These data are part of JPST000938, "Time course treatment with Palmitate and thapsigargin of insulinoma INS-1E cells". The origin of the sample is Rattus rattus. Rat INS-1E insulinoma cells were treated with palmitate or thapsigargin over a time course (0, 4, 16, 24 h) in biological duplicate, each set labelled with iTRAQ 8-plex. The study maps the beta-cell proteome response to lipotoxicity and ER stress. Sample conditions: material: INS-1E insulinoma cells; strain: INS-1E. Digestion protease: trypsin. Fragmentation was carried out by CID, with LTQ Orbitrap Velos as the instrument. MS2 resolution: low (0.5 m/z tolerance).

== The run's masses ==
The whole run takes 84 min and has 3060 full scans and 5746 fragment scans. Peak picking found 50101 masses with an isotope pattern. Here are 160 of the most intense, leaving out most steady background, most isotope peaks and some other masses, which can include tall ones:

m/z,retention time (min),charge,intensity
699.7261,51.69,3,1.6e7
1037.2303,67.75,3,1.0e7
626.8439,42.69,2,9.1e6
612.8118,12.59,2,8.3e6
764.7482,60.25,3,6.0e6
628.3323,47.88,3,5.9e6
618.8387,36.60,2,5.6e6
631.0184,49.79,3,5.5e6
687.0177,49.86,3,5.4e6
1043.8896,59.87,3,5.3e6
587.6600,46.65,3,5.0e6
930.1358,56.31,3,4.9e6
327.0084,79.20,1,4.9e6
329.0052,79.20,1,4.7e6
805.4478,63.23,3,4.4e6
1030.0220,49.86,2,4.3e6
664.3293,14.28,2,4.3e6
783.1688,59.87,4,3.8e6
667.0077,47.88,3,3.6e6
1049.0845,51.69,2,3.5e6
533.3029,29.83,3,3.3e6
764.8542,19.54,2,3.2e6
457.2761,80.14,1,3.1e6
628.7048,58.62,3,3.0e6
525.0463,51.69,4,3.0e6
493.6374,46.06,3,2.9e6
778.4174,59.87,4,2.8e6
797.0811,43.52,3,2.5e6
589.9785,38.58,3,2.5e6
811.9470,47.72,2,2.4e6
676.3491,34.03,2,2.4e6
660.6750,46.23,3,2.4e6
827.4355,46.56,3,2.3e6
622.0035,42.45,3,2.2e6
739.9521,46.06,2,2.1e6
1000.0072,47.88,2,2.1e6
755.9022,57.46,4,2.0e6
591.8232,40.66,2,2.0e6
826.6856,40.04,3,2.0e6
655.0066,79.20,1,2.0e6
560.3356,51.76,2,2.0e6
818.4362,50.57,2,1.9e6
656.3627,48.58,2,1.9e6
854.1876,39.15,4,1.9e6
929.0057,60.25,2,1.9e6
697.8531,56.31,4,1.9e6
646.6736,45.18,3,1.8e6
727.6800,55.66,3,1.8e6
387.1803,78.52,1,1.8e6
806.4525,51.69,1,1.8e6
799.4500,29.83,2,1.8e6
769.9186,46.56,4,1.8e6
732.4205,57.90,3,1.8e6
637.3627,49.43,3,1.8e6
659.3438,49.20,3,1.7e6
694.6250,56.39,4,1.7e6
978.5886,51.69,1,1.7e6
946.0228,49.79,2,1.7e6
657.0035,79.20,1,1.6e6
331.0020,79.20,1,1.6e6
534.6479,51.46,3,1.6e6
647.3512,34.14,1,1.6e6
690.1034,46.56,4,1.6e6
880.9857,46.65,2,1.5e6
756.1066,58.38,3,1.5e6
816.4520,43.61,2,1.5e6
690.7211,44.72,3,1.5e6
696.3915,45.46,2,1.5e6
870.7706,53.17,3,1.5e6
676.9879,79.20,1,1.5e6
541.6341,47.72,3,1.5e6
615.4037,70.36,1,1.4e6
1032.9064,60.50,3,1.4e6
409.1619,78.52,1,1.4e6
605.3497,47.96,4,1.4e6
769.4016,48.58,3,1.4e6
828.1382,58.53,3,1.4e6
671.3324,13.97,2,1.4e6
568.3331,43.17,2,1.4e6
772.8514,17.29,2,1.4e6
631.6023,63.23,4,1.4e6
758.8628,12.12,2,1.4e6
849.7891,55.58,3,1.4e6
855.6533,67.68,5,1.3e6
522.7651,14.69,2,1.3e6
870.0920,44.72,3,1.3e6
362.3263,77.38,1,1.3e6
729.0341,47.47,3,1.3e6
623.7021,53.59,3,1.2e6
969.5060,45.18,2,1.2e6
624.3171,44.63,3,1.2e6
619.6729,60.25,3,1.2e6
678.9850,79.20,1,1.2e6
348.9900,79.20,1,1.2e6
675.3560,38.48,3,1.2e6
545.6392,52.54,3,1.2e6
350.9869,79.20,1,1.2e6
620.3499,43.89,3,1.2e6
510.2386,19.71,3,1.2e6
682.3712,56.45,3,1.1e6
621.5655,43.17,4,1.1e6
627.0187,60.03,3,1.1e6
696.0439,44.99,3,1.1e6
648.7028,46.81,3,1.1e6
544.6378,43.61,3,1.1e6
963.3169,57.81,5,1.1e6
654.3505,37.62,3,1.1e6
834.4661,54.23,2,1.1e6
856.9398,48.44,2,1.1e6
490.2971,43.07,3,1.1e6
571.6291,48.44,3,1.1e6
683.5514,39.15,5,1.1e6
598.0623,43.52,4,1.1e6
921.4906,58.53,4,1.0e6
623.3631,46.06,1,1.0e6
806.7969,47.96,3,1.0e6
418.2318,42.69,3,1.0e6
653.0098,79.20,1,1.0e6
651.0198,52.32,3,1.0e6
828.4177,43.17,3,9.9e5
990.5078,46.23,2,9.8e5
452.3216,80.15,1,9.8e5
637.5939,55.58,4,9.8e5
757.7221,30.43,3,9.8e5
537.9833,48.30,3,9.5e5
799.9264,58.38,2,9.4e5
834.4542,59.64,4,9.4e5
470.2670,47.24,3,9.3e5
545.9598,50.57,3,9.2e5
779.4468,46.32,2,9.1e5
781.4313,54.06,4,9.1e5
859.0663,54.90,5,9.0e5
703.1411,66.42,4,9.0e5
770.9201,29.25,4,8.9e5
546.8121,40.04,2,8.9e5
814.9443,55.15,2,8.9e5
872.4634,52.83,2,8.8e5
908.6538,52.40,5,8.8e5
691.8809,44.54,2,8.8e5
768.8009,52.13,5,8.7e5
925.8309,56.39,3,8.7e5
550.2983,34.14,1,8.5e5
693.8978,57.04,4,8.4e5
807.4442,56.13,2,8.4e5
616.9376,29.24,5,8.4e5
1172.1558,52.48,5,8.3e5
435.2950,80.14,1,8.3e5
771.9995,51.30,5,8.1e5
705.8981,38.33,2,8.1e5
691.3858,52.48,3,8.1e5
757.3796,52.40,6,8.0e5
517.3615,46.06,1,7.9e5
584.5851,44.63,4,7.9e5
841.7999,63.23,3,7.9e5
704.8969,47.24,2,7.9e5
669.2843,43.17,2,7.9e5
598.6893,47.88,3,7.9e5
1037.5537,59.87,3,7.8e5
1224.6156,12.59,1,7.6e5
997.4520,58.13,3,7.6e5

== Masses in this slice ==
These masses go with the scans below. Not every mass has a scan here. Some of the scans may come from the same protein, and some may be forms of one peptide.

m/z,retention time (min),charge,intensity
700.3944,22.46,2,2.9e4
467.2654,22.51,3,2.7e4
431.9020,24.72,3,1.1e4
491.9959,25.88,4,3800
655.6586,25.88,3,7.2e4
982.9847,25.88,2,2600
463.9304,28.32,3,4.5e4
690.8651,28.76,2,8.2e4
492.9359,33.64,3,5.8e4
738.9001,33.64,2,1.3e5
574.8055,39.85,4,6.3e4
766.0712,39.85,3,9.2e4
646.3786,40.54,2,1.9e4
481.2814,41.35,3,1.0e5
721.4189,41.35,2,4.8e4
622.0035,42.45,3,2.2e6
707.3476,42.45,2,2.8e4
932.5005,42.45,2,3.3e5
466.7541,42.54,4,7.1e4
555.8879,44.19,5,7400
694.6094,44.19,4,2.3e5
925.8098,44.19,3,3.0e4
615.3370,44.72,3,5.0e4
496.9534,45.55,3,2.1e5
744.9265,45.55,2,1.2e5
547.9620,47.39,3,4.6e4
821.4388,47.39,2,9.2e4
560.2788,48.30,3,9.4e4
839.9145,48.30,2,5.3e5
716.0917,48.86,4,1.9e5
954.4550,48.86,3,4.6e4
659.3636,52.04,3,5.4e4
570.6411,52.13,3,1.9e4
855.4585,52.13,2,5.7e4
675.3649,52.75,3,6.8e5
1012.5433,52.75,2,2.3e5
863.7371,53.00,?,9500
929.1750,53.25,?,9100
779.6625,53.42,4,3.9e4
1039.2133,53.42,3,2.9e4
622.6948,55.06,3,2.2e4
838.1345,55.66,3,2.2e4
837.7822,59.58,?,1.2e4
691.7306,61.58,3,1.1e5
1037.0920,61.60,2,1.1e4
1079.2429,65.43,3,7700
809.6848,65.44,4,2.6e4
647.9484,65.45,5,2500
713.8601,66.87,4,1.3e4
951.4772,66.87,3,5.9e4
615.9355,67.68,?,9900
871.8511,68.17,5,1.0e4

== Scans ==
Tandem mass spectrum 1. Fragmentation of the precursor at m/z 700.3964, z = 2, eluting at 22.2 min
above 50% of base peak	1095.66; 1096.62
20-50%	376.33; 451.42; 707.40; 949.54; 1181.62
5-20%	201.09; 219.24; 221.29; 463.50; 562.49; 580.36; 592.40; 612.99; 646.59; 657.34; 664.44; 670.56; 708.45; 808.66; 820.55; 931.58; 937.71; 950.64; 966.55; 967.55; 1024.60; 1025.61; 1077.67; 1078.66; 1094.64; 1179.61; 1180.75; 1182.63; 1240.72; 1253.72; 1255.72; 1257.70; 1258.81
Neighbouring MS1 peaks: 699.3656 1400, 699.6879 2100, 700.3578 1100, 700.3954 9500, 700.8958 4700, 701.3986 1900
Putative peptide: (+304.21)-ASEDLEK(+304.21)
Confidence: 50%
Other contenders: (+304.21)-ASEDIEK(+304.21) (prob. 50%)
Peak identities under the best match: 451.42 y1 | 580.36 y2 | 808.66 y4 | 937.71 y5 | 1024.60 y6 | 376.33 b1 | 463.50 b2 | 592.40 b3 | 707.40 b4 | 820.55 b5 | 949.54 b6 | 562.49 y2-H2O | 931.58 b6-H2O | 708.45 b4 13C | 950.64 b6 13C | 1025.61 y6 13C

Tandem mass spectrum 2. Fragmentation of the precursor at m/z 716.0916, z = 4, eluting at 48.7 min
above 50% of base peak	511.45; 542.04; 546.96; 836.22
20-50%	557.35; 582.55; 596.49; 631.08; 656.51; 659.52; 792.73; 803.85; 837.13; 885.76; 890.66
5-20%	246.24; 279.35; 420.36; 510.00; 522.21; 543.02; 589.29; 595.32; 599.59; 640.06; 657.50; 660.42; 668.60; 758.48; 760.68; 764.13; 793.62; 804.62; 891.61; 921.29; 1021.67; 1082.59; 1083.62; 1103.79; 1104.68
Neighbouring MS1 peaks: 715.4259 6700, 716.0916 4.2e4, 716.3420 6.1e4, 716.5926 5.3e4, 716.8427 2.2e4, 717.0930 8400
Putative peptide: (+304.21)-DHVFW(+31.99)AVSGVDDDPNLVHM(+15.99)EAR
Confidence: 85%
Other contenders: another sequence or form (prob. 15%)
Peak identities: 246.24 y2 | 522.21 y4 | 659.52 y5 | 758.48 y6 | 1082.59 y9 | 542.04 y9^2+ | 599.59 y10^2+ | 764.13 y13^2+ | 510.00 y13^3+ | 792.73 y14^2+ | 836.22 y15^2+ | 885.76 y16^2+ | 921.29 y17^2+ | 1103.79 y19^2+ | 420.36 b1 | 557.35 b2 | 279.35 b2^2+ | 656.51 b3 | 1021.67 b5 | 511.45 b5^2+ | 546.96 b6^2+ | 596.49 b7^2+ | 640.06 b8^2+ | 668.60 b9^2+ | 890.66 b13^2+ | 657.50 b3 13C | 660.42 y5 13C | 1083.62 y9 13C

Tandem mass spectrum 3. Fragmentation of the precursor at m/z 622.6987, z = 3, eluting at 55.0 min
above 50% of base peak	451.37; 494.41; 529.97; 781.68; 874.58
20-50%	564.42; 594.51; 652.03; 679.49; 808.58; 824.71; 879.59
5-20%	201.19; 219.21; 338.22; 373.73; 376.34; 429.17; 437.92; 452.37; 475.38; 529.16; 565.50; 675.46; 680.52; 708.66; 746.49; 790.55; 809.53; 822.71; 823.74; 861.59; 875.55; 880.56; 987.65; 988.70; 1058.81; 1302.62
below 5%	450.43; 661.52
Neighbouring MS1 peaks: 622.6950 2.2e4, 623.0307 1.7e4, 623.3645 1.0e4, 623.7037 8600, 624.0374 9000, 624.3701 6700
Putative peptide: (+304.21)-AVEAAQLAEDLK(+304.21)
Confidence: 99%
Peak identities: 451.37 y1 | 564.42 y2 | 679.49 y3 | 808.58 y4 | 879.59 y5 | 376.34 b1 | 475.38 b2 | 675.46 b4 | 338.22 b4^2+ | 746.49 b5 | 373.73 b5^2+ | 874.58 b6 | 437.92 b6^2+ | 987.65 b7 | 494.41 b7^2+ | 1058.81 b8 | 529.97 b8^2+ | 594.51 b9^2+ | 1302.62 b10 | 652.03 b10^2+ | 708.66 b11^2+ | 661.52 y3-H2O | 790.55 y4-H2O | 861.59 y5-H2O | 452.37 y1 13C | 565.50 y2 13C | 680.52 y3 13C | 809.53 y4 13C | 875.55 b6 13C | 880.56 y5 13C | 988.70 b7 13C

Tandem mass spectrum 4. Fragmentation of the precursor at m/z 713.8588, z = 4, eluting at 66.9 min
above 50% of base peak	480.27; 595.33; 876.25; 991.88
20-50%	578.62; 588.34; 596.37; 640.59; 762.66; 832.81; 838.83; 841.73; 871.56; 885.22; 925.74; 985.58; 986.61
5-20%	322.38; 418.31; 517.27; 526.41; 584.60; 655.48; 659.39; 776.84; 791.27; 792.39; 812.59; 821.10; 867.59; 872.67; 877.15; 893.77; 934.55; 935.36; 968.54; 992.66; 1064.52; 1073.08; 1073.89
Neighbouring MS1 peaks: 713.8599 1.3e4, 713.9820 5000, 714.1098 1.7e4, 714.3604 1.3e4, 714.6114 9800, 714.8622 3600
Putative peptide: (+304.21)-SFDFIHLDPFGTSVNYLDSAFR
Confidence: 99%
Peak identities: 322.38 y2 | 480.27 y4 | 595.33 y5 | 871.56 y7 | 985.58 y8 | 526.41 b6^2+ | 640.59 b8^2+ | 762.66 b10^2+ | 791.27 b11^2+ | 841.73 b12^2+ | 885.22 b13^2+ | 934.55 b14^2+ | 991.88 b15^2+ | 1073.08 b16^2+ | 968.54 y8-NH3 | 876.25 b13-H2O^2+ | 925.74 b14-H2O^2+ | 596.37 y5 13C | 872.67 y7 13C | 986.61 y8 13C

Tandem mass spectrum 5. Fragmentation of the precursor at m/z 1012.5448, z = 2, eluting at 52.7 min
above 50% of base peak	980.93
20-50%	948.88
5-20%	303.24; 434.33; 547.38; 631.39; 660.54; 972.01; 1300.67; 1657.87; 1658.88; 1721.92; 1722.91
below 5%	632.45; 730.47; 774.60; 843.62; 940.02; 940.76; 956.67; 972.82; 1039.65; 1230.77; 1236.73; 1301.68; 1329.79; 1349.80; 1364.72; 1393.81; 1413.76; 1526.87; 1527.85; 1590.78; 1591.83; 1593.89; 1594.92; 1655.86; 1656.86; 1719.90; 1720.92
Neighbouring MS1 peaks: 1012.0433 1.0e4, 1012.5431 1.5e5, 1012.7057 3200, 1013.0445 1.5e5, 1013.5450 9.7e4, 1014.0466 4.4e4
Putative peptide: (+304.21)-ELINM(+15.99)M(+15.99)LLVNVDQR
Confidence: 99%
Peak identities: 303.24 y2 | 631.39 y5 | 730.47 y6 | 843.62 y7 | 956.67 y8 | 1364.72 y11 | 1590.78 y13 | 434.33 b1 | 547.38 b2 | 660.54 b3 | 774.60 b4 | 1393.81 b9 | 1721.92 b12 | 1722.91 b12 13C

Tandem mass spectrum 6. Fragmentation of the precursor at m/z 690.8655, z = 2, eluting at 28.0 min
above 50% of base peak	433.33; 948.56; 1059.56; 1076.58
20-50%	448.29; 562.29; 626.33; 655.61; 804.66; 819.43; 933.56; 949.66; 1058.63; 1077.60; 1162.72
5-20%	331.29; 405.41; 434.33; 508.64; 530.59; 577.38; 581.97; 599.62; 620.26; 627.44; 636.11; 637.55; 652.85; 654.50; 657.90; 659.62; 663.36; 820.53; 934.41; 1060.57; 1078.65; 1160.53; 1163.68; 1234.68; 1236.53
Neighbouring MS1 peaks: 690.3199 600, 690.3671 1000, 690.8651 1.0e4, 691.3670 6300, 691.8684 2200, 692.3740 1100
Putative peptide: (+304.21)-QEELETATR
Confidence: 95%
Peak identities: 448.29 y4 | 577.38 y5 | 819.43 y7 | 948.56 y8 | 433.33 b1 | 562.29 b2 | 933.56 b5 | 405.41 a1 | 663.36 a3 | 434.33 b1 13C | 820.53 y7 13C | 934.41 b5 13C | 949.66 y8 13C

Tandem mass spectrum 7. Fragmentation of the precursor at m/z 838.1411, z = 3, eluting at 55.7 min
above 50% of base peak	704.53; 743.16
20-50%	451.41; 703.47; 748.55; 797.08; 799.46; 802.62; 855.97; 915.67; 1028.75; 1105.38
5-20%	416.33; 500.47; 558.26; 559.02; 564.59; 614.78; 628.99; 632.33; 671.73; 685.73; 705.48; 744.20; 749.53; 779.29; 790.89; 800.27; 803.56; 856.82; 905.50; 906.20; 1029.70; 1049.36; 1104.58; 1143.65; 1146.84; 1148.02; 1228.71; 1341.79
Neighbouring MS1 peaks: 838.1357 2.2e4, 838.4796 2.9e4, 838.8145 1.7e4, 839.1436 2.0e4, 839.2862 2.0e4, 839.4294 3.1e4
Putative peptide: (+304.21)-FK(+304.21)DEQIDILVATDVAAR
Confidence: 99%
Peak identities: 416.33 y4 | 632.33 y6 | 703.47 y7 | 802.62 y8 | 915.67 y9 | 1028.75 y10 | 1143.65 y11 | 500.47 b3^2+ | 685.73 b6^2+ | 743.16 b7^2+ | 799.46 b8^2+ | 855.97 b9^2+ | 1049.36 b13^2+ | 748.55 y14-H2O^2+ | 628.99 y12^2+ or b5^2+ | 803.56 y8 13C | 1029.70 y10 13C

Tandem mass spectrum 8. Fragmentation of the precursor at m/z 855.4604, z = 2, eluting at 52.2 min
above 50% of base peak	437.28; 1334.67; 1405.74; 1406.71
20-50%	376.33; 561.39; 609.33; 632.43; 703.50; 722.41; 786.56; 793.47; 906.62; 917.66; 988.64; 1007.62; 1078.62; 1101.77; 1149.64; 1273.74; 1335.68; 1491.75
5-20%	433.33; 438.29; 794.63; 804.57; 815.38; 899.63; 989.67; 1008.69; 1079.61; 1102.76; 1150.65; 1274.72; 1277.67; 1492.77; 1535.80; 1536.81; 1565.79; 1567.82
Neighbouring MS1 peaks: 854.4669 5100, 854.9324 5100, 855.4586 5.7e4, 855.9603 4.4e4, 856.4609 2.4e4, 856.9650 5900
Putative peptide: (+304.21)-AGQAATLALGDFDR
Confidence: 99%
Peak identities: 437.28 y3 | 609.33 y5 | 722.41 y6 | 793.47 y7 | 906.62 y8 | 1007.62 y9 | 1078.62 y10 | 1149.64 y11 | 1277.67 y12 | 1334.67 y13 | 376.33 b1 | 433.33 b2 | 561.39 b3 | 632.43 b4 | 703.50 b5 | 804.57 b6 | 917.66 b7 | 988.64 b8 | 1101.77 b9 | 1273.74 b11 | 1535.80 b13 | 786.56 b6-H2O | 899.63 b7-H2O | 438.29 y3 13C | 794.63 y7 13C | 989.67 b8 13C | 1008.69 y9 13C | 1079.61 y10 13C | 1102.76 b9 13C | 1150.65 y11 13C | 1274.72 b11 13C | 1335.68 y13 13C | 1536.81 b13 13C

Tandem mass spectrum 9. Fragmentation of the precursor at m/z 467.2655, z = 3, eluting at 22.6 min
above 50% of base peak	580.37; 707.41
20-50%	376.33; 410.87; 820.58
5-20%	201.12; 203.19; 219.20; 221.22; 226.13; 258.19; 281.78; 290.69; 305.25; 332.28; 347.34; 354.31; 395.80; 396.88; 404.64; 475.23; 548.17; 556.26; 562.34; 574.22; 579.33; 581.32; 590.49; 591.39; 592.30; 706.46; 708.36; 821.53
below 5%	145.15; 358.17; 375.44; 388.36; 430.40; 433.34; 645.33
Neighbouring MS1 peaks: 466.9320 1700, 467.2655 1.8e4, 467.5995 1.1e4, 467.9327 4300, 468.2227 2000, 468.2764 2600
Putative peptide: (+304.21)-ASEDLEK(+304.21)
Confidence: 50%
Other contenders: (+304.21)-ASEDIEK(+304.21) (prob. 50%)
Peak identities under the best match: 226.13 y1^2+ | 580.37 y2 | 290.69 y2^2+ | 347.34 y3^2+ | 376.33 b1 | 592.30 b3 | 707.41 b4 | 354.31 b4^2+ | 820.58 b5 | 410.87 b5^2+ | 475.23 b6^2+ | 433.34 y1-H2O | 562.34 y2-H2O | 395.80 y4-H2O^2+ | 581.32 y2 13C | 708.36 b4 13C | 821.53 b5 13C

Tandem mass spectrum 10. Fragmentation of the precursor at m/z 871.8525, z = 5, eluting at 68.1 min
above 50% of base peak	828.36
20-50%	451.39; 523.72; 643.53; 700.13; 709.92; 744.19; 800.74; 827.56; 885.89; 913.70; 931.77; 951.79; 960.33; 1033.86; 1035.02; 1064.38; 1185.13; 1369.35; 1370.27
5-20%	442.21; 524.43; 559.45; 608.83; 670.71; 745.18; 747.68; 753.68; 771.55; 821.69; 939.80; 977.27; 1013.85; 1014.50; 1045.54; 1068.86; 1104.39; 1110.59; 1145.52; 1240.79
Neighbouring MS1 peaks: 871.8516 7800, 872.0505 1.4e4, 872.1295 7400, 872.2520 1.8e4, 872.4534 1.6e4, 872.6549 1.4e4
Putative peptide: (+304.21)-HVVLDEVDQM(+15.99)LDM(+31.99)GFADQVEEILC(+57.02)VAYK(+304.21)K(+304.21)
Confidence: 30%
Other contenders: another sequence or form (prob. 70%)
Peak identities: 451.39 y1 | 523.72 y3^2+ | 559.45 y4^2+ | 608.83 y5^2+ | 442.21 b1 | 753.68 b4 | 670.71 b9^2+ | 744.19 b10^2+ | 800.74 b11^2+ | 939.80 b13^2+

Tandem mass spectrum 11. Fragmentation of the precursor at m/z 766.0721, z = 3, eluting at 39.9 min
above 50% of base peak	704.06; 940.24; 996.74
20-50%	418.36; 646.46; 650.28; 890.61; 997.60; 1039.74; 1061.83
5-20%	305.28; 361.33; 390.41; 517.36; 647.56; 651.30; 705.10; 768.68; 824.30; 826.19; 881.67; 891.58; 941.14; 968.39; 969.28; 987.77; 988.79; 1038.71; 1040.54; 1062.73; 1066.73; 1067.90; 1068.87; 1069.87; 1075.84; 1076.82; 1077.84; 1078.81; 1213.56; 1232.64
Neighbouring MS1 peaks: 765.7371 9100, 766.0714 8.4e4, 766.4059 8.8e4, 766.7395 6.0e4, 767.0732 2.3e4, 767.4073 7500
Putative peptide: (+304.21)-IVEDEPNK(+304.21)IC(+57.02)EADR
Confidence: 99%
Peak identities: 361.33 y3 | 650.28 y5 | 704.06 y9^2+ | 768.68 y10^2+ | 826.19 y11^2+ | 940.24 y13^2+ | 418.36 b1 | 517.36 b2 | 646.46 b3 | 824.30 b9^2+ | 968.39 b11^2+ | 1061.83 b13^2+ | 881.67 y12-H2O^2+ | 390.41 a1 | 890.61 y12^2+ or b5 | 647.56 b3 13C | 651.30 y5 13C

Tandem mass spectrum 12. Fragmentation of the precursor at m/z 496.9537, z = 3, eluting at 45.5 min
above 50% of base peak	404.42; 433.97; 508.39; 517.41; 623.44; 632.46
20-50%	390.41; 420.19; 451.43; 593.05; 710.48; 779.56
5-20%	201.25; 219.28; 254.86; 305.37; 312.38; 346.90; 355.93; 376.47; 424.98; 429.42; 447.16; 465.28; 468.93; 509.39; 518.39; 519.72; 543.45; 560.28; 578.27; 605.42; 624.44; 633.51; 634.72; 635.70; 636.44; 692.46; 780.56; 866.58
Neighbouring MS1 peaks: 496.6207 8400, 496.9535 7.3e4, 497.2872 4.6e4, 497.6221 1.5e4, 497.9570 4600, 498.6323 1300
Putative peptide: (+304.21)-VIDFSDGK(+304.21)
Confidence: 99%
Peak identities: 451.43 y1 | 508.39 y2 | 254.86 y2^2+ | 623.44 y3 | 312.38 y3^2+ | 710.48 y4 | 355.93 y4^2+ | 429.42 y5^2+ | 543.45 y7^2+ | 404.42 b1 | 517.41 b2 | 632.46 b3 | 779.56 b4 | 390.41 b4^2+ | 866.58 b5 | 433.97 b5^2+ | 519.72 b7^2+ | 605.42 y3-H2O | 692.46 y4-H2O | 346.90 y4-H2O^2+ | 424.98 b5-H2O^2+ | 509.39 y2 13C | 518.39 b2 13C | 624.44 y3 13C | 633.51 b3 13C | 780.56 b4 13C

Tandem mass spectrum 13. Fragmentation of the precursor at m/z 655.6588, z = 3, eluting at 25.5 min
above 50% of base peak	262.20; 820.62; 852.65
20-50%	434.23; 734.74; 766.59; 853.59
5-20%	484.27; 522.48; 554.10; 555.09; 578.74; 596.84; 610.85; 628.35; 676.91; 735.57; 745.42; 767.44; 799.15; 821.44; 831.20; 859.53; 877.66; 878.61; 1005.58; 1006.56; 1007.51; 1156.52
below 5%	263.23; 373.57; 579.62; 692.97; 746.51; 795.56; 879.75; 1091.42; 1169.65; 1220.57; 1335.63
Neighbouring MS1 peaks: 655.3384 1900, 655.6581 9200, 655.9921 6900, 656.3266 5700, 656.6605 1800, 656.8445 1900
Putative peptide: (+304.21)-M(+15.99)ERGPSELPVDGDSR
Confidence: 90%
Peak identities: 262.20 y2 | 434.23 y4 | 745.42 y7 | 373.57 y7^2+ | 692.97 y13^2+ | 554.10 b7^2+ | 1220.57 b8 | 610.85 b8^2+ | 766.59 b11^2+ | 852.65 b13^2+ | 746.51 y7 13C

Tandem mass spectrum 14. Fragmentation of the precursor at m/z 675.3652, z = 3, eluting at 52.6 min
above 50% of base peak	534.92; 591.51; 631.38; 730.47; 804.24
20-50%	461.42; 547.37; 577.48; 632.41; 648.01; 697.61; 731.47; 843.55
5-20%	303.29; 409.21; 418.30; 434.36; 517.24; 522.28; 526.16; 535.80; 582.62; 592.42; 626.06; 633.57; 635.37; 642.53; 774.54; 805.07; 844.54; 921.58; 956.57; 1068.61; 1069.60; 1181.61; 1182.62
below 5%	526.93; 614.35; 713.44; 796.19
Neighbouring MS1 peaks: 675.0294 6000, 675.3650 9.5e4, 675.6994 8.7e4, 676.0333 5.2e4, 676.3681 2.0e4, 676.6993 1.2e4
Same neutral mass as scan 5, in a different charge state and at about the same time. Recurring here: scan 5's b1, b2, b4, y2, y5, y6, y7 and y8.
Putative peptide: (+304.21)-ELINM(+15.99)M(+15.99)LLVNVDQR
Confidence: 99%
Peak identities: 303.29 y2 | 418.30 y3 | 517.24 y4 | 631.38 y5 | 730.47 y6 | 843.55 y7 | 956.57 y8 | 626.06 y10^2+ | 796.19 y13^2+ | 434.36 b1 | 547.37 b2 | 774.54 b4 | 921.58 b5 | 461.42 b5^2+ | 1068.61 b6 | 534.92 b6^2+ | 1181.61 b7 | 591.51 b7^2+ | 648.01 b8^2+ | 697.61 b9^2+ | 804.24 b11^2+ | 614.35 y5-NH3 | 713.44 y6-NH3 | 642.53 b3-H2O | 582.62 b7-H2O^2+ | 632.41 y5 13C | 731.47 y6 13C | 844.54 y7 13C | 1069.60 b6 13C | 1182.62 b7 13C

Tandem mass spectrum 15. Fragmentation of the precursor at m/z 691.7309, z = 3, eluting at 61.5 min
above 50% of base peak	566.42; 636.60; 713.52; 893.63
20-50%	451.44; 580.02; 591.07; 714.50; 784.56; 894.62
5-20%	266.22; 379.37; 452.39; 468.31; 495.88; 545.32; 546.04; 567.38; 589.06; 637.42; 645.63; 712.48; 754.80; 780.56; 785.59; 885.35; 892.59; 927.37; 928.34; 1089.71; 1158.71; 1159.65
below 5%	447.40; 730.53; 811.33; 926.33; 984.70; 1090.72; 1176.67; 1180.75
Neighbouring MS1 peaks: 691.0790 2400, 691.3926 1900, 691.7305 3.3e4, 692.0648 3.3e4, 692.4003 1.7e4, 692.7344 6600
Putative peptide: (+304.21)-FDNVLPVSLAFDK(+304.21)
Confidence: 99%
Peak identities: 451.44 y1 | 566.42 y2 | 713.52 y3 | 784.56 y4 | 984.70 y6 | 1180.75 y8 | 591.07 y8^2+ | 452.39 b1 | 780.56 b4 | 893.63 b5 | 447.40 b5^2+ | 495.88 b6^2+ | 1089.71 b7 | 545.32 b7^2+ | 1176.67 b8 | 589.06 b8^2+ | 645.63 b9^2+ | 754.80 b11^2+ | 1158.71 b8-H2O | 580.02 b8-H2O^2+ | 636.60 b9-H2O^2+ | 714.50 y3 13C | 785.59 y4 13C | 894.62 b5 13C | 1090.72 b7 13C | 1159.65 b8-H2O 13C

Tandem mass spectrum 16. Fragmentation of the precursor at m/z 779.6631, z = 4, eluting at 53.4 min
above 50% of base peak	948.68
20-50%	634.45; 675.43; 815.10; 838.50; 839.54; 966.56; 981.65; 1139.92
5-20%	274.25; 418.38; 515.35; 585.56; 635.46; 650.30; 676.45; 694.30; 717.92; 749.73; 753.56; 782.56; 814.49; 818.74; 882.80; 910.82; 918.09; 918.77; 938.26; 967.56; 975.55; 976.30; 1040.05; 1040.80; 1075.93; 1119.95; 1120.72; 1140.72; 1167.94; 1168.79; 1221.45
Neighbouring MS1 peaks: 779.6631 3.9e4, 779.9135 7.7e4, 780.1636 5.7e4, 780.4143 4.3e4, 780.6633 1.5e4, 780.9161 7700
Putative peptide: (+304.21)-LTDFPPIK(+304.21)DQADEAQYC(+57.02)QLVR
Confidence: 99%
Peak identities: 274.25 y2 | 515.35 y4 | 675.43 y5 | 838.50 y6 | 966.56 y7 | 1119.95 y16^2+ | 418.38 b1 | 634.45 b3 | 818.74 b9^2+ | 882.80 b10^2+ | 918.09 b11^2+ | 1040.05 b13^2+ | 1075.93 b14^2+ | 1139.92 b15^2+ | 1221.45 b16^2+ | 948.68 y7-H2O | 753.56 a4 | 975.55 b6 or b12^2+ | 635.46 b3 13C | 676.45 y5 13C | 839.54 y6 13C | 967.56 y7 13C

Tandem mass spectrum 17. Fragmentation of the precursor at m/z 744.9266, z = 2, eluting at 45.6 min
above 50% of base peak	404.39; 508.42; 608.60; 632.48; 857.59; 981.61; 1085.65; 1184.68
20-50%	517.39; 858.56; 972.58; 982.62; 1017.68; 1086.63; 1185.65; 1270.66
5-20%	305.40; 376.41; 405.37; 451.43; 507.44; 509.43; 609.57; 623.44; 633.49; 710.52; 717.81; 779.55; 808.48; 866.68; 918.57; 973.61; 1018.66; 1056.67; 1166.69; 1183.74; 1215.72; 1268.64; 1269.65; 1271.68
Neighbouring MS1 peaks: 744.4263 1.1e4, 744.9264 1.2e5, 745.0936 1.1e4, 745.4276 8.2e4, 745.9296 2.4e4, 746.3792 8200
The same neutral mass as scan 12, at another charge and at about the same time. Recurring here: that scan's b2, b3, b4, b5, y1, y2, y3 and y4.
Putative peptide: (+304.21)-VIDFSDGK(+304.21)
Confidence: 99%
Peak identities: 451.43 y1 | 508.42 y2 | 623.44 y3 | 710.52 y4 | 857.59 y5 | 972.58 y6 | 1085.65 y7 | 404.39 b1 | 517.39 b2 | 632.48 b3 | 779.55 b4 | 866.68 b5 | 981.61 b6 | 376.41 a1 | 405.37 b1 13C | 509.43 y2 13C | 633.49 b3 13C | 858.56 y5 13C | 973.61 y6 13C | 982.62 b6 13C | 1086.63 y7 13C

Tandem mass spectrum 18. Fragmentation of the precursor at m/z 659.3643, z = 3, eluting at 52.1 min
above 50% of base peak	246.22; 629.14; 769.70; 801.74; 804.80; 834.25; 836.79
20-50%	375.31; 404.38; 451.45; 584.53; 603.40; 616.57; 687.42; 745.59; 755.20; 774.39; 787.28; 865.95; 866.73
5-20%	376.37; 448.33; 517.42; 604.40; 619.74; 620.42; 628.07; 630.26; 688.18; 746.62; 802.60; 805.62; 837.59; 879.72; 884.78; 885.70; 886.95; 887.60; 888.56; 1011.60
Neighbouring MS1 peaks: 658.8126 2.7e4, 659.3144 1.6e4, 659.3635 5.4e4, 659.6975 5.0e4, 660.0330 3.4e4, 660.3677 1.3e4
Putative peptide: (+304.21)-VLLDRPLM(+15.99)DLDEAR
Confidence: 99%
Peak identities: 246.22 y2 | 375.31 y3 | 603.40 y5 | 616.57 y10^2+ | 787.28 y13^2+ | 404.38 b1 | 517.42 b2 | 745.59 b4 | 451.45 b5^2+ | 687.42 b9^2+ | 801.74 b11^2+ | 865.95 b12^2+ | 604.40 y5 13C | 746.62 b4 13C

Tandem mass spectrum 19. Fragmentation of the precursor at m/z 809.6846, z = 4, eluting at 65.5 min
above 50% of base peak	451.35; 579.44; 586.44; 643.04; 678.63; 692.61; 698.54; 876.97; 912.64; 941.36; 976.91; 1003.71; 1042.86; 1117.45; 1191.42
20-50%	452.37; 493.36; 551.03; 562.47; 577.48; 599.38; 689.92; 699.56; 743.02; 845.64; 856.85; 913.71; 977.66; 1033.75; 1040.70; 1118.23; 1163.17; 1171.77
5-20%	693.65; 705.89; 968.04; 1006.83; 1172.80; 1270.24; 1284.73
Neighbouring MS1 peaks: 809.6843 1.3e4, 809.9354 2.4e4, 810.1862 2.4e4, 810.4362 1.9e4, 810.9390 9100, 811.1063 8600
Putative peptide: (+304.21)-M(+15.99)FVM(+15.99)TGPALAEIDLQELQGYLQK(+304.21)
Confidence: 99%
Peak identities: 451.35 y1 | 579.44 y2 | 692.61 y3 | 912.64 y5 | 1040.70 y6 | 577.48 y7^2+ | 705.89 y9^2+ | 876.97 y12^2+ | 941.36 y13^2+ | 976.91 y14^2+ | 1117.45 y17^2+ | 599.38 b2 | 698.54 b3 | 845.64 b4 | 1003.71 b6 | 1171.77 b8 | 1284.73 b9 | 743.02 b11^2+ | 856.85 b13^2+ | 1191.42 b19^2+ | 693.65 y3 13C | 699.56 b3 13C | 1172.80 b8 13C

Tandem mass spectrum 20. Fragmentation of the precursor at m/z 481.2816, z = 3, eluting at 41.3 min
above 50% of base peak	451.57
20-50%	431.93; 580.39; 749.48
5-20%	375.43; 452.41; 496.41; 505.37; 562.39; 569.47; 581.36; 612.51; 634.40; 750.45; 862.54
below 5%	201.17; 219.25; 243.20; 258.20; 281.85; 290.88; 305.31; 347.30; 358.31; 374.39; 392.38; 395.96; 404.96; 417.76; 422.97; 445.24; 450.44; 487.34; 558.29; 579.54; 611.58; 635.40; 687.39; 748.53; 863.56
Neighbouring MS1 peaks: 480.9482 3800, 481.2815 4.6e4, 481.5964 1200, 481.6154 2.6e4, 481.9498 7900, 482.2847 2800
Putative peptide: (+304.21)-SLEDLEK(+304.21)
Confidence: 50%
Other contenders: (+304.21)-SIEDIEK(+304.21) (prob. 50%)
Peak identities under the best match: 451.57 y1 | 580.39 y2 | 290.88 y2^2+ | 347.30 y3^2+ | 404.96 y4^2+ | 392.38 b1 | 505.37 b2 | 634.40 b3 | 749.48 b4 | 375.43 b4^2+ | 862.54 b5 | 431.93 b5^2+ | 496.41 b6^2+ | 562.39 y2-H2O | 452.41 y1 13C | 581.36 y2 13C | 635.40 b3 13C | 750.45 b4 13C | 863.56 b5 13C

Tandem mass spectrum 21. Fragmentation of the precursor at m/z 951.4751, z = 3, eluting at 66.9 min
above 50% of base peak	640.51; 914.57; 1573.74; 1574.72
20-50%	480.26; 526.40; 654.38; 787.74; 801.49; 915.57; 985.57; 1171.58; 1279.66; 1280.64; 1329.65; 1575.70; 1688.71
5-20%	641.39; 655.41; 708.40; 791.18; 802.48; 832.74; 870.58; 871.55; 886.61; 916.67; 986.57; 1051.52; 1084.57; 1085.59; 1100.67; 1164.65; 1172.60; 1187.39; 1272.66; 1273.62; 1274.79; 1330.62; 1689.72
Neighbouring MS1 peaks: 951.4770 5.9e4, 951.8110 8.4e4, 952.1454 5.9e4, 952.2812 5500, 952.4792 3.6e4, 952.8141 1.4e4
Same neutral mass as scan 4, in a different charge state and at about the same time. Recurring here: that scan's b6^2+, b8^2+, b11^2+, y4, y7 and y8.
Putative peptide: (+304.21)-SFDFIHLDPFGTSVNYLDSAFR
Confidence: 99%
Peak identities: 480.26 y4 | 708.40 y6 | 871.55 y7 | 985.57 y8 | 1084.57 y9 | 1171.58 y10 | 1272.66 y11 | 1329.65 y12 | 1573.74 y14 | 787.74 y14^2+ | 1688.71 y15 | 654.38 b3 | 801.49 b4 | 914.57 b5 | 1051.52 b6 | 526.40 b6^2+ | 1164.65 b7 | 1279.66 b8 | 640.51 b8^2+ | 791.18 b11^2+ | 1187.39 b18^2+ | 886.61 a5 | 655.41 b3 13C | 802.48 b4 13C | 915.57 b5 13C | 986.57 y8 13C | 1085.59 y9 13C | 1172.60 y10 13C | 1273.62 y11 13C | 1280.64 b8 13C | 1330.62 y12 13C | 1574.72 y14 13C | 1689.72 y15 13C

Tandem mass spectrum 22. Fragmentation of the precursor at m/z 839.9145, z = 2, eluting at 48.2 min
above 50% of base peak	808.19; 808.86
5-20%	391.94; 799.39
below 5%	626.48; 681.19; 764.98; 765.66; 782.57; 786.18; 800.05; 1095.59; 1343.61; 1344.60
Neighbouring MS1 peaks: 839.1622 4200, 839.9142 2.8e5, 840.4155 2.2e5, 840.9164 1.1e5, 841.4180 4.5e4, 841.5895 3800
Putative peptide: (+42.01)-M(+15.99)ETFTNDRLQLPR
Confidence: 90%
Peak identities: 626.48 y5 | 782.57 y6 | 391.94 y6^2+ | 681.19 y11^2+ | 1343.61 y11-NH3 | 1344.60 y11-NH3 13C

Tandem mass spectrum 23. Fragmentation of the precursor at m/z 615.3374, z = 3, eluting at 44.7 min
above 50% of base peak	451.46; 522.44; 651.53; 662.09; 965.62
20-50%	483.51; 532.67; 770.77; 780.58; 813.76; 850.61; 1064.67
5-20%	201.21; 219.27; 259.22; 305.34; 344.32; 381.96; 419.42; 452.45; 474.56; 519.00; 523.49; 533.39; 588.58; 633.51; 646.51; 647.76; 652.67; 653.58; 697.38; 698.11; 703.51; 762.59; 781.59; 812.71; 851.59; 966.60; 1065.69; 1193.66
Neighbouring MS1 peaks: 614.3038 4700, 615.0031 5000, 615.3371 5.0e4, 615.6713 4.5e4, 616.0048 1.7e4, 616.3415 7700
Putative peptide: (+304.21)-NLNGFDVEEAK(+304.21)
Confidence: 99%
Peak identities: 451.46 y1 | 522.44 y2 | 651.53 y3 | 780.58 y4 | 419.42 b1 | 646.51 b3 | 703.51 b4 | 850.61 b5 | 965.62 b6 | 483.51 b6^2+ | 1064.67 b7 | 532.67 b7^2+ | 1193.66 b8 | 662.09 b9^2+ | 697.38 b10^2+ | 633.51 y3-H2O | 762.59 y4-H2O | 474.56 b6-H2O^2+ | 588.58 b8-H2O^2+ | 452.45 y1 13C | 523.49 y2 13C | 652.67 y3 13C | 781.59 y4 13C | 851.59 b5 13C | 966.60 b6 13C | 1065.69 b7 13C

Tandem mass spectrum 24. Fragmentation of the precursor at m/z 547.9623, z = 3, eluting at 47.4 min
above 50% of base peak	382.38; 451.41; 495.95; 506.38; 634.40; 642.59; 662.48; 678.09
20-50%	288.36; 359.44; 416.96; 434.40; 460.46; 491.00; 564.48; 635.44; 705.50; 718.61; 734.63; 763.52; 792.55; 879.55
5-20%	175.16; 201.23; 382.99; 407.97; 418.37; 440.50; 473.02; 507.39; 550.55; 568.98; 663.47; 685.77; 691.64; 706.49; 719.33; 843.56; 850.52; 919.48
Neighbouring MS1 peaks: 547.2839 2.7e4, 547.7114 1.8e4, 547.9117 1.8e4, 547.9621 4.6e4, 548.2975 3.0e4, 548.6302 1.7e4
Putative peptide: (+304.21)-EDITSSAQFALR
Confidence: 99%
Peak identities: 175.16 y1 | 288.36 y2 | 359.44 y3 | 506.38 y4 | 634.40 y5 | 705.50 y6 | 792.55 y7 | 879.55 y8 | 440.50 y8^2+ | 491.00 y9^2+ | 434.40 b1 | 662.48 b3 | 763.52 b4 | 850.52 b5 | 568.98 b8^2+ | 642.59 b9^2+ | 678.09 b10^2+ | 734.63 b11^2+ | 460.46 b6-H2O^2+ | 495.95 b7-H2O^2+ | 507.39 y4 13C | 635.44 y5 13C | 663.47 b3 13C | 706.49 y6 13C

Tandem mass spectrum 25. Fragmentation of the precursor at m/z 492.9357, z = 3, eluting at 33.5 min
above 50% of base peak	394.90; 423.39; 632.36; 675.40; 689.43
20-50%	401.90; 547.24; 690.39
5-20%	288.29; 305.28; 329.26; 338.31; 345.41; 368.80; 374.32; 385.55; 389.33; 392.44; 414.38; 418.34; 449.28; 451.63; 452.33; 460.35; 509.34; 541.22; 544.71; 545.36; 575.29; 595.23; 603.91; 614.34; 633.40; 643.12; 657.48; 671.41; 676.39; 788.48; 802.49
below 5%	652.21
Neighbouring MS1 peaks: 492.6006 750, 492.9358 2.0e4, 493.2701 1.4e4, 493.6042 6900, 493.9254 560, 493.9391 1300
Putative peptide: (+304.21)-SGPELGGDATIR
Confidence: 99%
Peak identities: 288.29 y2 | 389.33 y3 | 460.35 y4 | 575.29 y5 | 632.36 y6 | 689.43 y7 | 345.41 y7^2+ | 802.49 y8 | 401.90 y8^2+ | 449.28 b2 | 675.40 b4 | 788.48 b5 | 394.90 b5^2+ | 423.39 b6^2+ | 509.34 b8^2+ | 614.34 y6-H2O | 671.41 y7-H2O | 657.48 b4-H2O | 414.38 b6-H2O^2+ | 643.12 b11-H2O^2+ | 633.40 y6 13C | 676.39 b4 13C | 690.39 y7 13C

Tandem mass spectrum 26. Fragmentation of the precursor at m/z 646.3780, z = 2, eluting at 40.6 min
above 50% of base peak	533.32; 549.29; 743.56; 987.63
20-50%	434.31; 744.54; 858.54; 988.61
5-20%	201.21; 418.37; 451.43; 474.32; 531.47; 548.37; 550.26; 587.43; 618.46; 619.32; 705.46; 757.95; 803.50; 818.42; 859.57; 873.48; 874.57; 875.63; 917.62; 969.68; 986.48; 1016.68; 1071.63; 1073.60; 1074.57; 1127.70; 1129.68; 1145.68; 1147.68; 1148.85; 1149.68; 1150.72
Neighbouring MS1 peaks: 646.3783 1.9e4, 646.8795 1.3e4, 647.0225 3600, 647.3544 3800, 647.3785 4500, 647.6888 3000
Putative peptide: (+304.21)-EDVGLVVTR
Confidence: 99%
Peak identities: 474.32 y4 | 587.43 y5 | 743.56 y7 | 858.54 y8 | 434.31 b1 | 549.29 b2 | 705.46 b4 | 818.42 b5 | 917.62 b6 | 1016.68 b7 | 531.47 b2-H2O | 550.26 b2 13C | 744.54 y7 13C | 859.57 y8 13C

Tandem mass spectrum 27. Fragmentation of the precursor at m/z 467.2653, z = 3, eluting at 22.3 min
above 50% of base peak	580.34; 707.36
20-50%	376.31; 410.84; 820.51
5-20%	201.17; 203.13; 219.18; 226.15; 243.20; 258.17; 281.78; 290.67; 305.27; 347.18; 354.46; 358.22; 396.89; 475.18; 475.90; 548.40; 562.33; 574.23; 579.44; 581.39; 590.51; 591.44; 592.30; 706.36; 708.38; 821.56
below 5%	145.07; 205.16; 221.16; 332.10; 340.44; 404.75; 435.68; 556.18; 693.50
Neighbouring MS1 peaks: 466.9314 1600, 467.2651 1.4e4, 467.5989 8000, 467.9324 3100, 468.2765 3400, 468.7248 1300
Putative peptide: (+304.21)-ASEDLEK(+304.21)
Confidence: 50%
Other contenders: (+304.21)-ASEDIEK(+304.21) (prob. 50%)
Peak identities under the best match: 226.15 y1^2+ | 580.34 y2 | 290.67 y2^2+ | 693.50 y3 | 347.18 y3^2+ | 404.75 y4^2+ | 376.31 b1 | 592.30 b3 | 707.36 b4 | 354.46 b4^2+ | 820.51 b5 | 410.84 b5^2+ | 475.18 b6^2+ | 562.33 y2-H2O | 574.23 b3-H2O | 581.39 y2 13C | 708.38 b4 13C | 821.56 b5 13C

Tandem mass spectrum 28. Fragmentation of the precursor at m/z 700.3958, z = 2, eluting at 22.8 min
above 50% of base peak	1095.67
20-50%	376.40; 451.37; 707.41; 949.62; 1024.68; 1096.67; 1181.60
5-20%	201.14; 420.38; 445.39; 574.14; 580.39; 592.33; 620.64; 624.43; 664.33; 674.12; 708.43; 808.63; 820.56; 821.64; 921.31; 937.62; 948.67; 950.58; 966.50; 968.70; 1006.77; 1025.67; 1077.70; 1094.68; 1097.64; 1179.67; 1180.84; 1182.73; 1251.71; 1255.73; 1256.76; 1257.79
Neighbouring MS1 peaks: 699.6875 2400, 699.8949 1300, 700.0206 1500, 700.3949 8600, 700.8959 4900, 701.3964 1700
Putative peptide: (+304.21)-ASEDLEK(+304.21)
Confidence: 50%
Other contenders: (+304.21)-ASEDIEK(+304.21) (prob. 50%)
Peak identities under the best match: 451.37 y1 | 580.39 y2 | 808.63 y4 | 937.62 y5 | 1024.68 y6 | 376.40 b1 | 592.33 b3 | 707.41 b4 | 820.56 b5 | 949.62 b6 | 1006.77 y6-H2O | 445.39 b2-H2O | 708.43 b4 13C | 950.58 b6 13C | 1025.67 y6 13C

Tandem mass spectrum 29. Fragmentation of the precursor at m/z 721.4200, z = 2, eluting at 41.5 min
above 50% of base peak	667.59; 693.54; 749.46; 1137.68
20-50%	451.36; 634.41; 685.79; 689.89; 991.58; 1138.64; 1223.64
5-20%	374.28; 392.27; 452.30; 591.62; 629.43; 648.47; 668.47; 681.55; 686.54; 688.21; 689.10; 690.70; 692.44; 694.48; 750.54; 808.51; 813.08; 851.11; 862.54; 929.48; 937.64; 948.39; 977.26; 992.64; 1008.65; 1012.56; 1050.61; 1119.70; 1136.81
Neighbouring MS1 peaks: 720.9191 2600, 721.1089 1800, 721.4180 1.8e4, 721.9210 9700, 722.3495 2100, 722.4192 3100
Putative peptide: (+304.21)-SLEDLEK(+304.21)
Confidence: 50%
Other contenders: (+304.21)-SIEDIEK(+304.21) (prob. 50%)
Peak identities under the best match: 451.36 y1 | 693.54 y3 | 808.51 y4 | 937.64 y5 | 1050.61 y6 | 392.27 b1 | 634.41 b3 | 749.46 b4 | 862.54 b5 | 991.58 b6 | 452.30 y1 13C | 694.48 y3 13C | 750.54 b4 13C | 992.64 b6 13C

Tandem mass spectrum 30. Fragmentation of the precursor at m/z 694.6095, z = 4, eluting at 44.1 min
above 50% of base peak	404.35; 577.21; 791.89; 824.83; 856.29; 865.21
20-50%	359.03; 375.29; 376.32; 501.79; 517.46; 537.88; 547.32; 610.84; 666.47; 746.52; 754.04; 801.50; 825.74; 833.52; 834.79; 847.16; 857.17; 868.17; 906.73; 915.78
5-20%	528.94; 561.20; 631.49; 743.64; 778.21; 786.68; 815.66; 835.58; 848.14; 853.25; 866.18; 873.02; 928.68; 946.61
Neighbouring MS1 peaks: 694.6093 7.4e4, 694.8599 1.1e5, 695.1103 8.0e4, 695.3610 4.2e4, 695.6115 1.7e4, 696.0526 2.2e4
Putative peptide: (+304.21)-VLNDSLTPEIEADRSGGRADAER
Confidence: 99%
Peak identities: 375.29 y3 | 561.20 y5 | 537.88 y10^2+ | 501.79 y14^3+ | 865.21 y16^2+ | 577.21 y16^3+ | 915.78 y17^2+ | 610.84 y17^3+ | 754.04 y21^3+ | 404.35 b1 | 517.46 b2 | 631.49 b3 | 746.52 b4 | 833.52 b5 | 946.61 b6 | 801.50 b20^3+ | 824.83 b21^3+ | 868.17 b22^3+ | 928.68 b6-H2O

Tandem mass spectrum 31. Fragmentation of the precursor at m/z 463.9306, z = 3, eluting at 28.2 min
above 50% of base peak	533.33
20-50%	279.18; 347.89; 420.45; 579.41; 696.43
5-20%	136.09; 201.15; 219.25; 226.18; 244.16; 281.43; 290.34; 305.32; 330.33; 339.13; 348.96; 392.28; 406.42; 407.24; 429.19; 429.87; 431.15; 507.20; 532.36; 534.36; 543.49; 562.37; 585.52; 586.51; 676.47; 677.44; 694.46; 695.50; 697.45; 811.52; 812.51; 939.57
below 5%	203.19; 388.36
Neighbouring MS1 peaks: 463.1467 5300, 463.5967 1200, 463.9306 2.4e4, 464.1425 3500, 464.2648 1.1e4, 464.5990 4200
Putative peptide: (+304.21)-SSTSGSQK(+304.21)
Confidence: 35%
Other contenders: another sequence or form (prob. 65%)
Peak identities: 226.18 y1^2+ | 579.41 y2 | 290.34 y2^2+ | 392.28 b1 | 811.52 b6 | 406.42 b6^2+ | 939.57 b7 | 562.37 y2-NH3 or b3-H2O | 812.51 b6 13C

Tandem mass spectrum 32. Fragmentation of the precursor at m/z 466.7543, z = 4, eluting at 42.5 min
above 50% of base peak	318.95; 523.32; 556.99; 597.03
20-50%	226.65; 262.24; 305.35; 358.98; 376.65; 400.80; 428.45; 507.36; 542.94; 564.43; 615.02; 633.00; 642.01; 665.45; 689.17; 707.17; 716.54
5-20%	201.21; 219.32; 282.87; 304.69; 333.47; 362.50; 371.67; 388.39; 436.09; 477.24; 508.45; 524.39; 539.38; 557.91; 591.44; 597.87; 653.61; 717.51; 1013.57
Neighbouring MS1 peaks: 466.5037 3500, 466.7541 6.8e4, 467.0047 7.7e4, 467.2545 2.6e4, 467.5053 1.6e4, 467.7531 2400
Putative peptide: (+304.21)-M(+15.99)ALDDM(+15.99)VSTLK(+304.21)
Confidence: 99%
Peak identities: 564.43 y2 | 282.87 y2^2+ | 665.45 y3 | 333.47 y3^2+ | 615.02 y8^2+ | 707.17 y10^2+ | 523.32 b2 | 318.95 b3^2+ | 1013.57 b6 | 507.36 b6^2+ | 556.99 b7^2+ | 591.44 b8-H2O^2+ | 642.01 b9-H2O^2+ | 226.65 b1^2+ or y1^2+ | 524.39 b2 13C

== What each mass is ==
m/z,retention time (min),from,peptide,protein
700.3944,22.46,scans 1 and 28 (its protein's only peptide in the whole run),(+304.21)-ASEDLEK(+304.21) (I or L uncertain),Ryr1 (or a close relative) (rests on one peptide)
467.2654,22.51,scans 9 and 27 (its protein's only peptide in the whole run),(+304.21)-ASEDLEK(+304.21) (I or L uncertain),Ryr1 (or a close relative) (rests on one peptide)
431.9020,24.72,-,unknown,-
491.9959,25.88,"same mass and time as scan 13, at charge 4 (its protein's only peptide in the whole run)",(+304.21)-M(+15.99)ERGPSELPVDGDSR,Gatad2a (rests on one peptide)
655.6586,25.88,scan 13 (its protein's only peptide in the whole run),(+304.21)-M(+15.99)ERGPSELPVDGDSR,Gatad2a (rests on one peptide)
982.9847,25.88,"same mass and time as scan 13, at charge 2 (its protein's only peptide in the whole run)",(+304.21)-M(+15.99)ERGPSELPVDGDSR,Gatad2a (rests on one peptide)
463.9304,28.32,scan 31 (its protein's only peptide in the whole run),(+304.21)-SSTSGSQK(+304.21) (only a guess),"Trpm1, if the peptide is right (rests on one peptide)"
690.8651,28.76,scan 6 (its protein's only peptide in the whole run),(+304.21)-QEELETATR,Gpd2 (rests on one peptide)
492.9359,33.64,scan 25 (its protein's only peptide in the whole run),(+304.21)-SGPELGGDATIR,Ankh (rests on one peptide)
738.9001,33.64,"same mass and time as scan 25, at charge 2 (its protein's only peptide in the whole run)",(+304.21)-SGPELGGDATIR,Ankh (rests on one peptide)
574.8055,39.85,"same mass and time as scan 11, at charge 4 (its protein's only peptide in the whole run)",(+304.21)-IVEDEPNK(+304.21)IC(+57.02)EADR,Cse1l (rests on one peptide)
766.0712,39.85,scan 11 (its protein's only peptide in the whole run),(+304.21)-IVEDEPNK(+304.21)IC(+57.02)EADR,Cse1l (rests on one peptide)
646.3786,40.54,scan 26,(+304.21)-EDVGLVVTR,Sorcs2
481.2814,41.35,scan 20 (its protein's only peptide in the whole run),(+304.21)-SLEDLEK(+304.21) (I or L uncertain),Inpp5f (rests on one peptide)
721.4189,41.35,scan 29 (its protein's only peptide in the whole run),(+304.21)-SLEDLEK(+304.21) (I or L uncertain),Inpp5f (rests on one peptide)
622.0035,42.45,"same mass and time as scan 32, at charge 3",(+304.21)-M(+15.99)ALDDM(+15.99)VSTLK(+304.21),Cct3
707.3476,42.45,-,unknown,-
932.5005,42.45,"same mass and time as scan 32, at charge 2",(+304.21)-M(+15.99)ALDDM(+15.99)VSTLK(+304.21),Cct3
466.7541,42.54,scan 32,(+304.21)-M(+15.99)ALDDM(+15.99)VSTLK(+304.21),Cct3
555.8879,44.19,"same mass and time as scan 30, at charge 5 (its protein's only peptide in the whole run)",(+304.21)-VLNDSLTPEIEADRSGGRADAER,Dach1 (rests on one peptide)
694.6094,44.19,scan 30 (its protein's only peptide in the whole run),(+304.21)-VLNDSLTPEIEADRSGGRADAER,Dach1 (rests on one peptide)
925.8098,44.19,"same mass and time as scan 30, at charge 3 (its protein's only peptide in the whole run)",(+304.21)-VLNDSLTPEIEADRSGGRADAER,Dach1 (rests on one peptide)
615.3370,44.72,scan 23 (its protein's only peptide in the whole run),(+304.21)-NLNGFDVEEAK(+304.21),Cdc20 (rests on one peptide)
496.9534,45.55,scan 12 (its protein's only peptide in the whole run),(+304.21)-VIDFSDGK(+304.21),Ig-like domain-containing protein (A0ABK0LXE8) (rests on one peptide)
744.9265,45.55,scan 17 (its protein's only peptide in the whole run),(+304.21)-VIDFSDGK(+304.21),Ig-like domain-containing protein (A0ABK0LXE8) (rests on one peptide)
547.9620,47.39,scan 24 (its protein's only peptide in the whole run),(+304.21)-EDITSSAQFALR,Zfr (rests on one peptide)
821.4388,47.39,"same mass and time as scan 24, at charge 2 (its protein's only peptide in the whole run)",(+304.21)-EDITSSAQFALR,Zfr (rests on one peptide)
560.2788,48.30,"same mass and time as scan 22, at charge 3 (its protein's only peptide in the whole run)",(+42.01)-M(+15.99)ETFTNDRLQLPR,Lnpep (rests on one peptide)
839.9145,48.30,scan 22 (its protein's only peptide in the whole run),(+42.01)-M(+15.99)ETFTNDRLQLPR,Lnpep (rests on one peptide)
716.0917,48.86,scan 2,(+304.21)-DHVFW(+31.99)AVSGVDDDPNLVHM(+15.99)EAR,Sorcs2
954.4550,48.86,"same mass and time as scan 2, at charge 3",(+304.21)-DHVFW(+31.99)AVSGVDDDPNLVHM(+15.99)EAR,Sorcs2
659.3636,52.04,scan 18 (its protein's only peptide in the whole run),(+304.21)-VLLDRPLM(+15.99)DLDEAR,Tpbgl (rests on one peptide)
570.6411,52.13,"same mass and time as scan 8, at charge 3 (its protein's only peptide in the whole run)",(+304.21)-AGQAATLALGDFDR,Gtpbp2 (rests on one peptide)
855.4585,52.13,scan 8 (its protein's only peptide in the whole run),(+304.21)-AGQAATLALGDFDR,Gtpbp2 (rests on one peptide)
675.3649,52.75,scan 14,(+304.21)-ELINM(+15.99)M(+15.99)LLVNVDQR,Dclk1
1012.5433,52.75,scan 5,(+304.21)-ELINM(+15.99)M(+15.99)LLVNVDQR,Dclk1
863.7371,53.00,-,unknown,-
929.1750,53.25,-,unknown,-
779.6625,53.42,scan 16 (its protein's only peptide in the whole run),(+304.21)-LTDFPPIK(+304.21)DQADEAQYC(+57.02)QLVR,Bckdk (rests on one peptide)
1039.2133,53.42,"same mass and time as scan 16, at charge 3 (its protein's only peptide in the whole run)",(+304.21)-LTDFPPIK(+304.21)DQADEAQYC(+57.02)QLVR,Bckdk (rests on one peptide)
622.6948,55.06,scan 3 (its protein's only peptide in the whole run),(+304.21)-AVEAAQLAEDLK(+304.21),Rnf40 (rests on one peptide)
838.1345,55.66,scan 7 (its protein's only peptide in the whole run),(+304.21)-FK(+304.21)DEQIDILVATDVAAR,Ddx27 (rests on one peptide)
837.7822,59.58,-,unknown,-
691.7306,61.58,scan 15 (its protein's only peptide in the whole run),(+304.21)-FDNVLPVSLAFDK(+304.21),Atg7 (rests on one peptide)
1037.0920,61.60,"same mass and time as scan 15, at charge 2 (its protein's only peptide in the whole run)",(+304.21)-FDNVLPVSLAFDK(+304.21),Atg7 (rests on one peptide)
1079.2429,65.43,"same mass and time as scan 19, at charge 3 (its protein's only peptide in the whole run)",(+304.21)-M(+15.99)FVM(+15.99)TGPALAEIDLQELQGYLQK(+304.21),Anapc2 (rests on one peptide)
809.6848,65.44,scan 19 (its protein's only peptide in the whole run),(+304.21)-M(+15.99)FVM(+15.99)TGPALAEIDLQELQGYLQK(+304.21),Anapc2 (rests on one peptide)
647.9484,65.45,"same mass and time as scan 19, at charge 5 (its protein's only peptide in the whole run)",(+304.21)-M(+15.99)FVM(+15.99)TGPALAEIDLQELQGYLQK(+304.21),Anapc2 (rests on one peptide)
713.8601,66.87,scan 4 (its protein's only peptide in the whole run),(+304.21)-SFDFIHLDPFGTSVNYLDSAFR,Trmt1l (rests on one peptide)
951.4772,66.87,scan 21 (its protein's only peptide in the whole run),(+304.21)-SFDFIHLDPFGTSVNYLDSAFR,Trmt1l (rests on one peptide)
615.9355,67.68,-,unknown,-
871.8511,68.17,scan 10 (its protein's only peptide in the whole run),(+304.21)-HVVLDEVDQM(+15.99)LDM(+31.99)GFADQVEEILC(+57.02)VAYK(+304.21)K(+304.21) (only a guess),"Ddx21, if the peptide is right (rests on one peptide)"

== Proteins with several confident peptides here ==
- Scans 2 and 26: 2 peptides of Sortilin-related VPS10 domain containing receptor 2 (Sorcs2, D3ZW09, Rattus norvegicus). These scans cover residues 292-313 and 987-995 of its 1164 residues.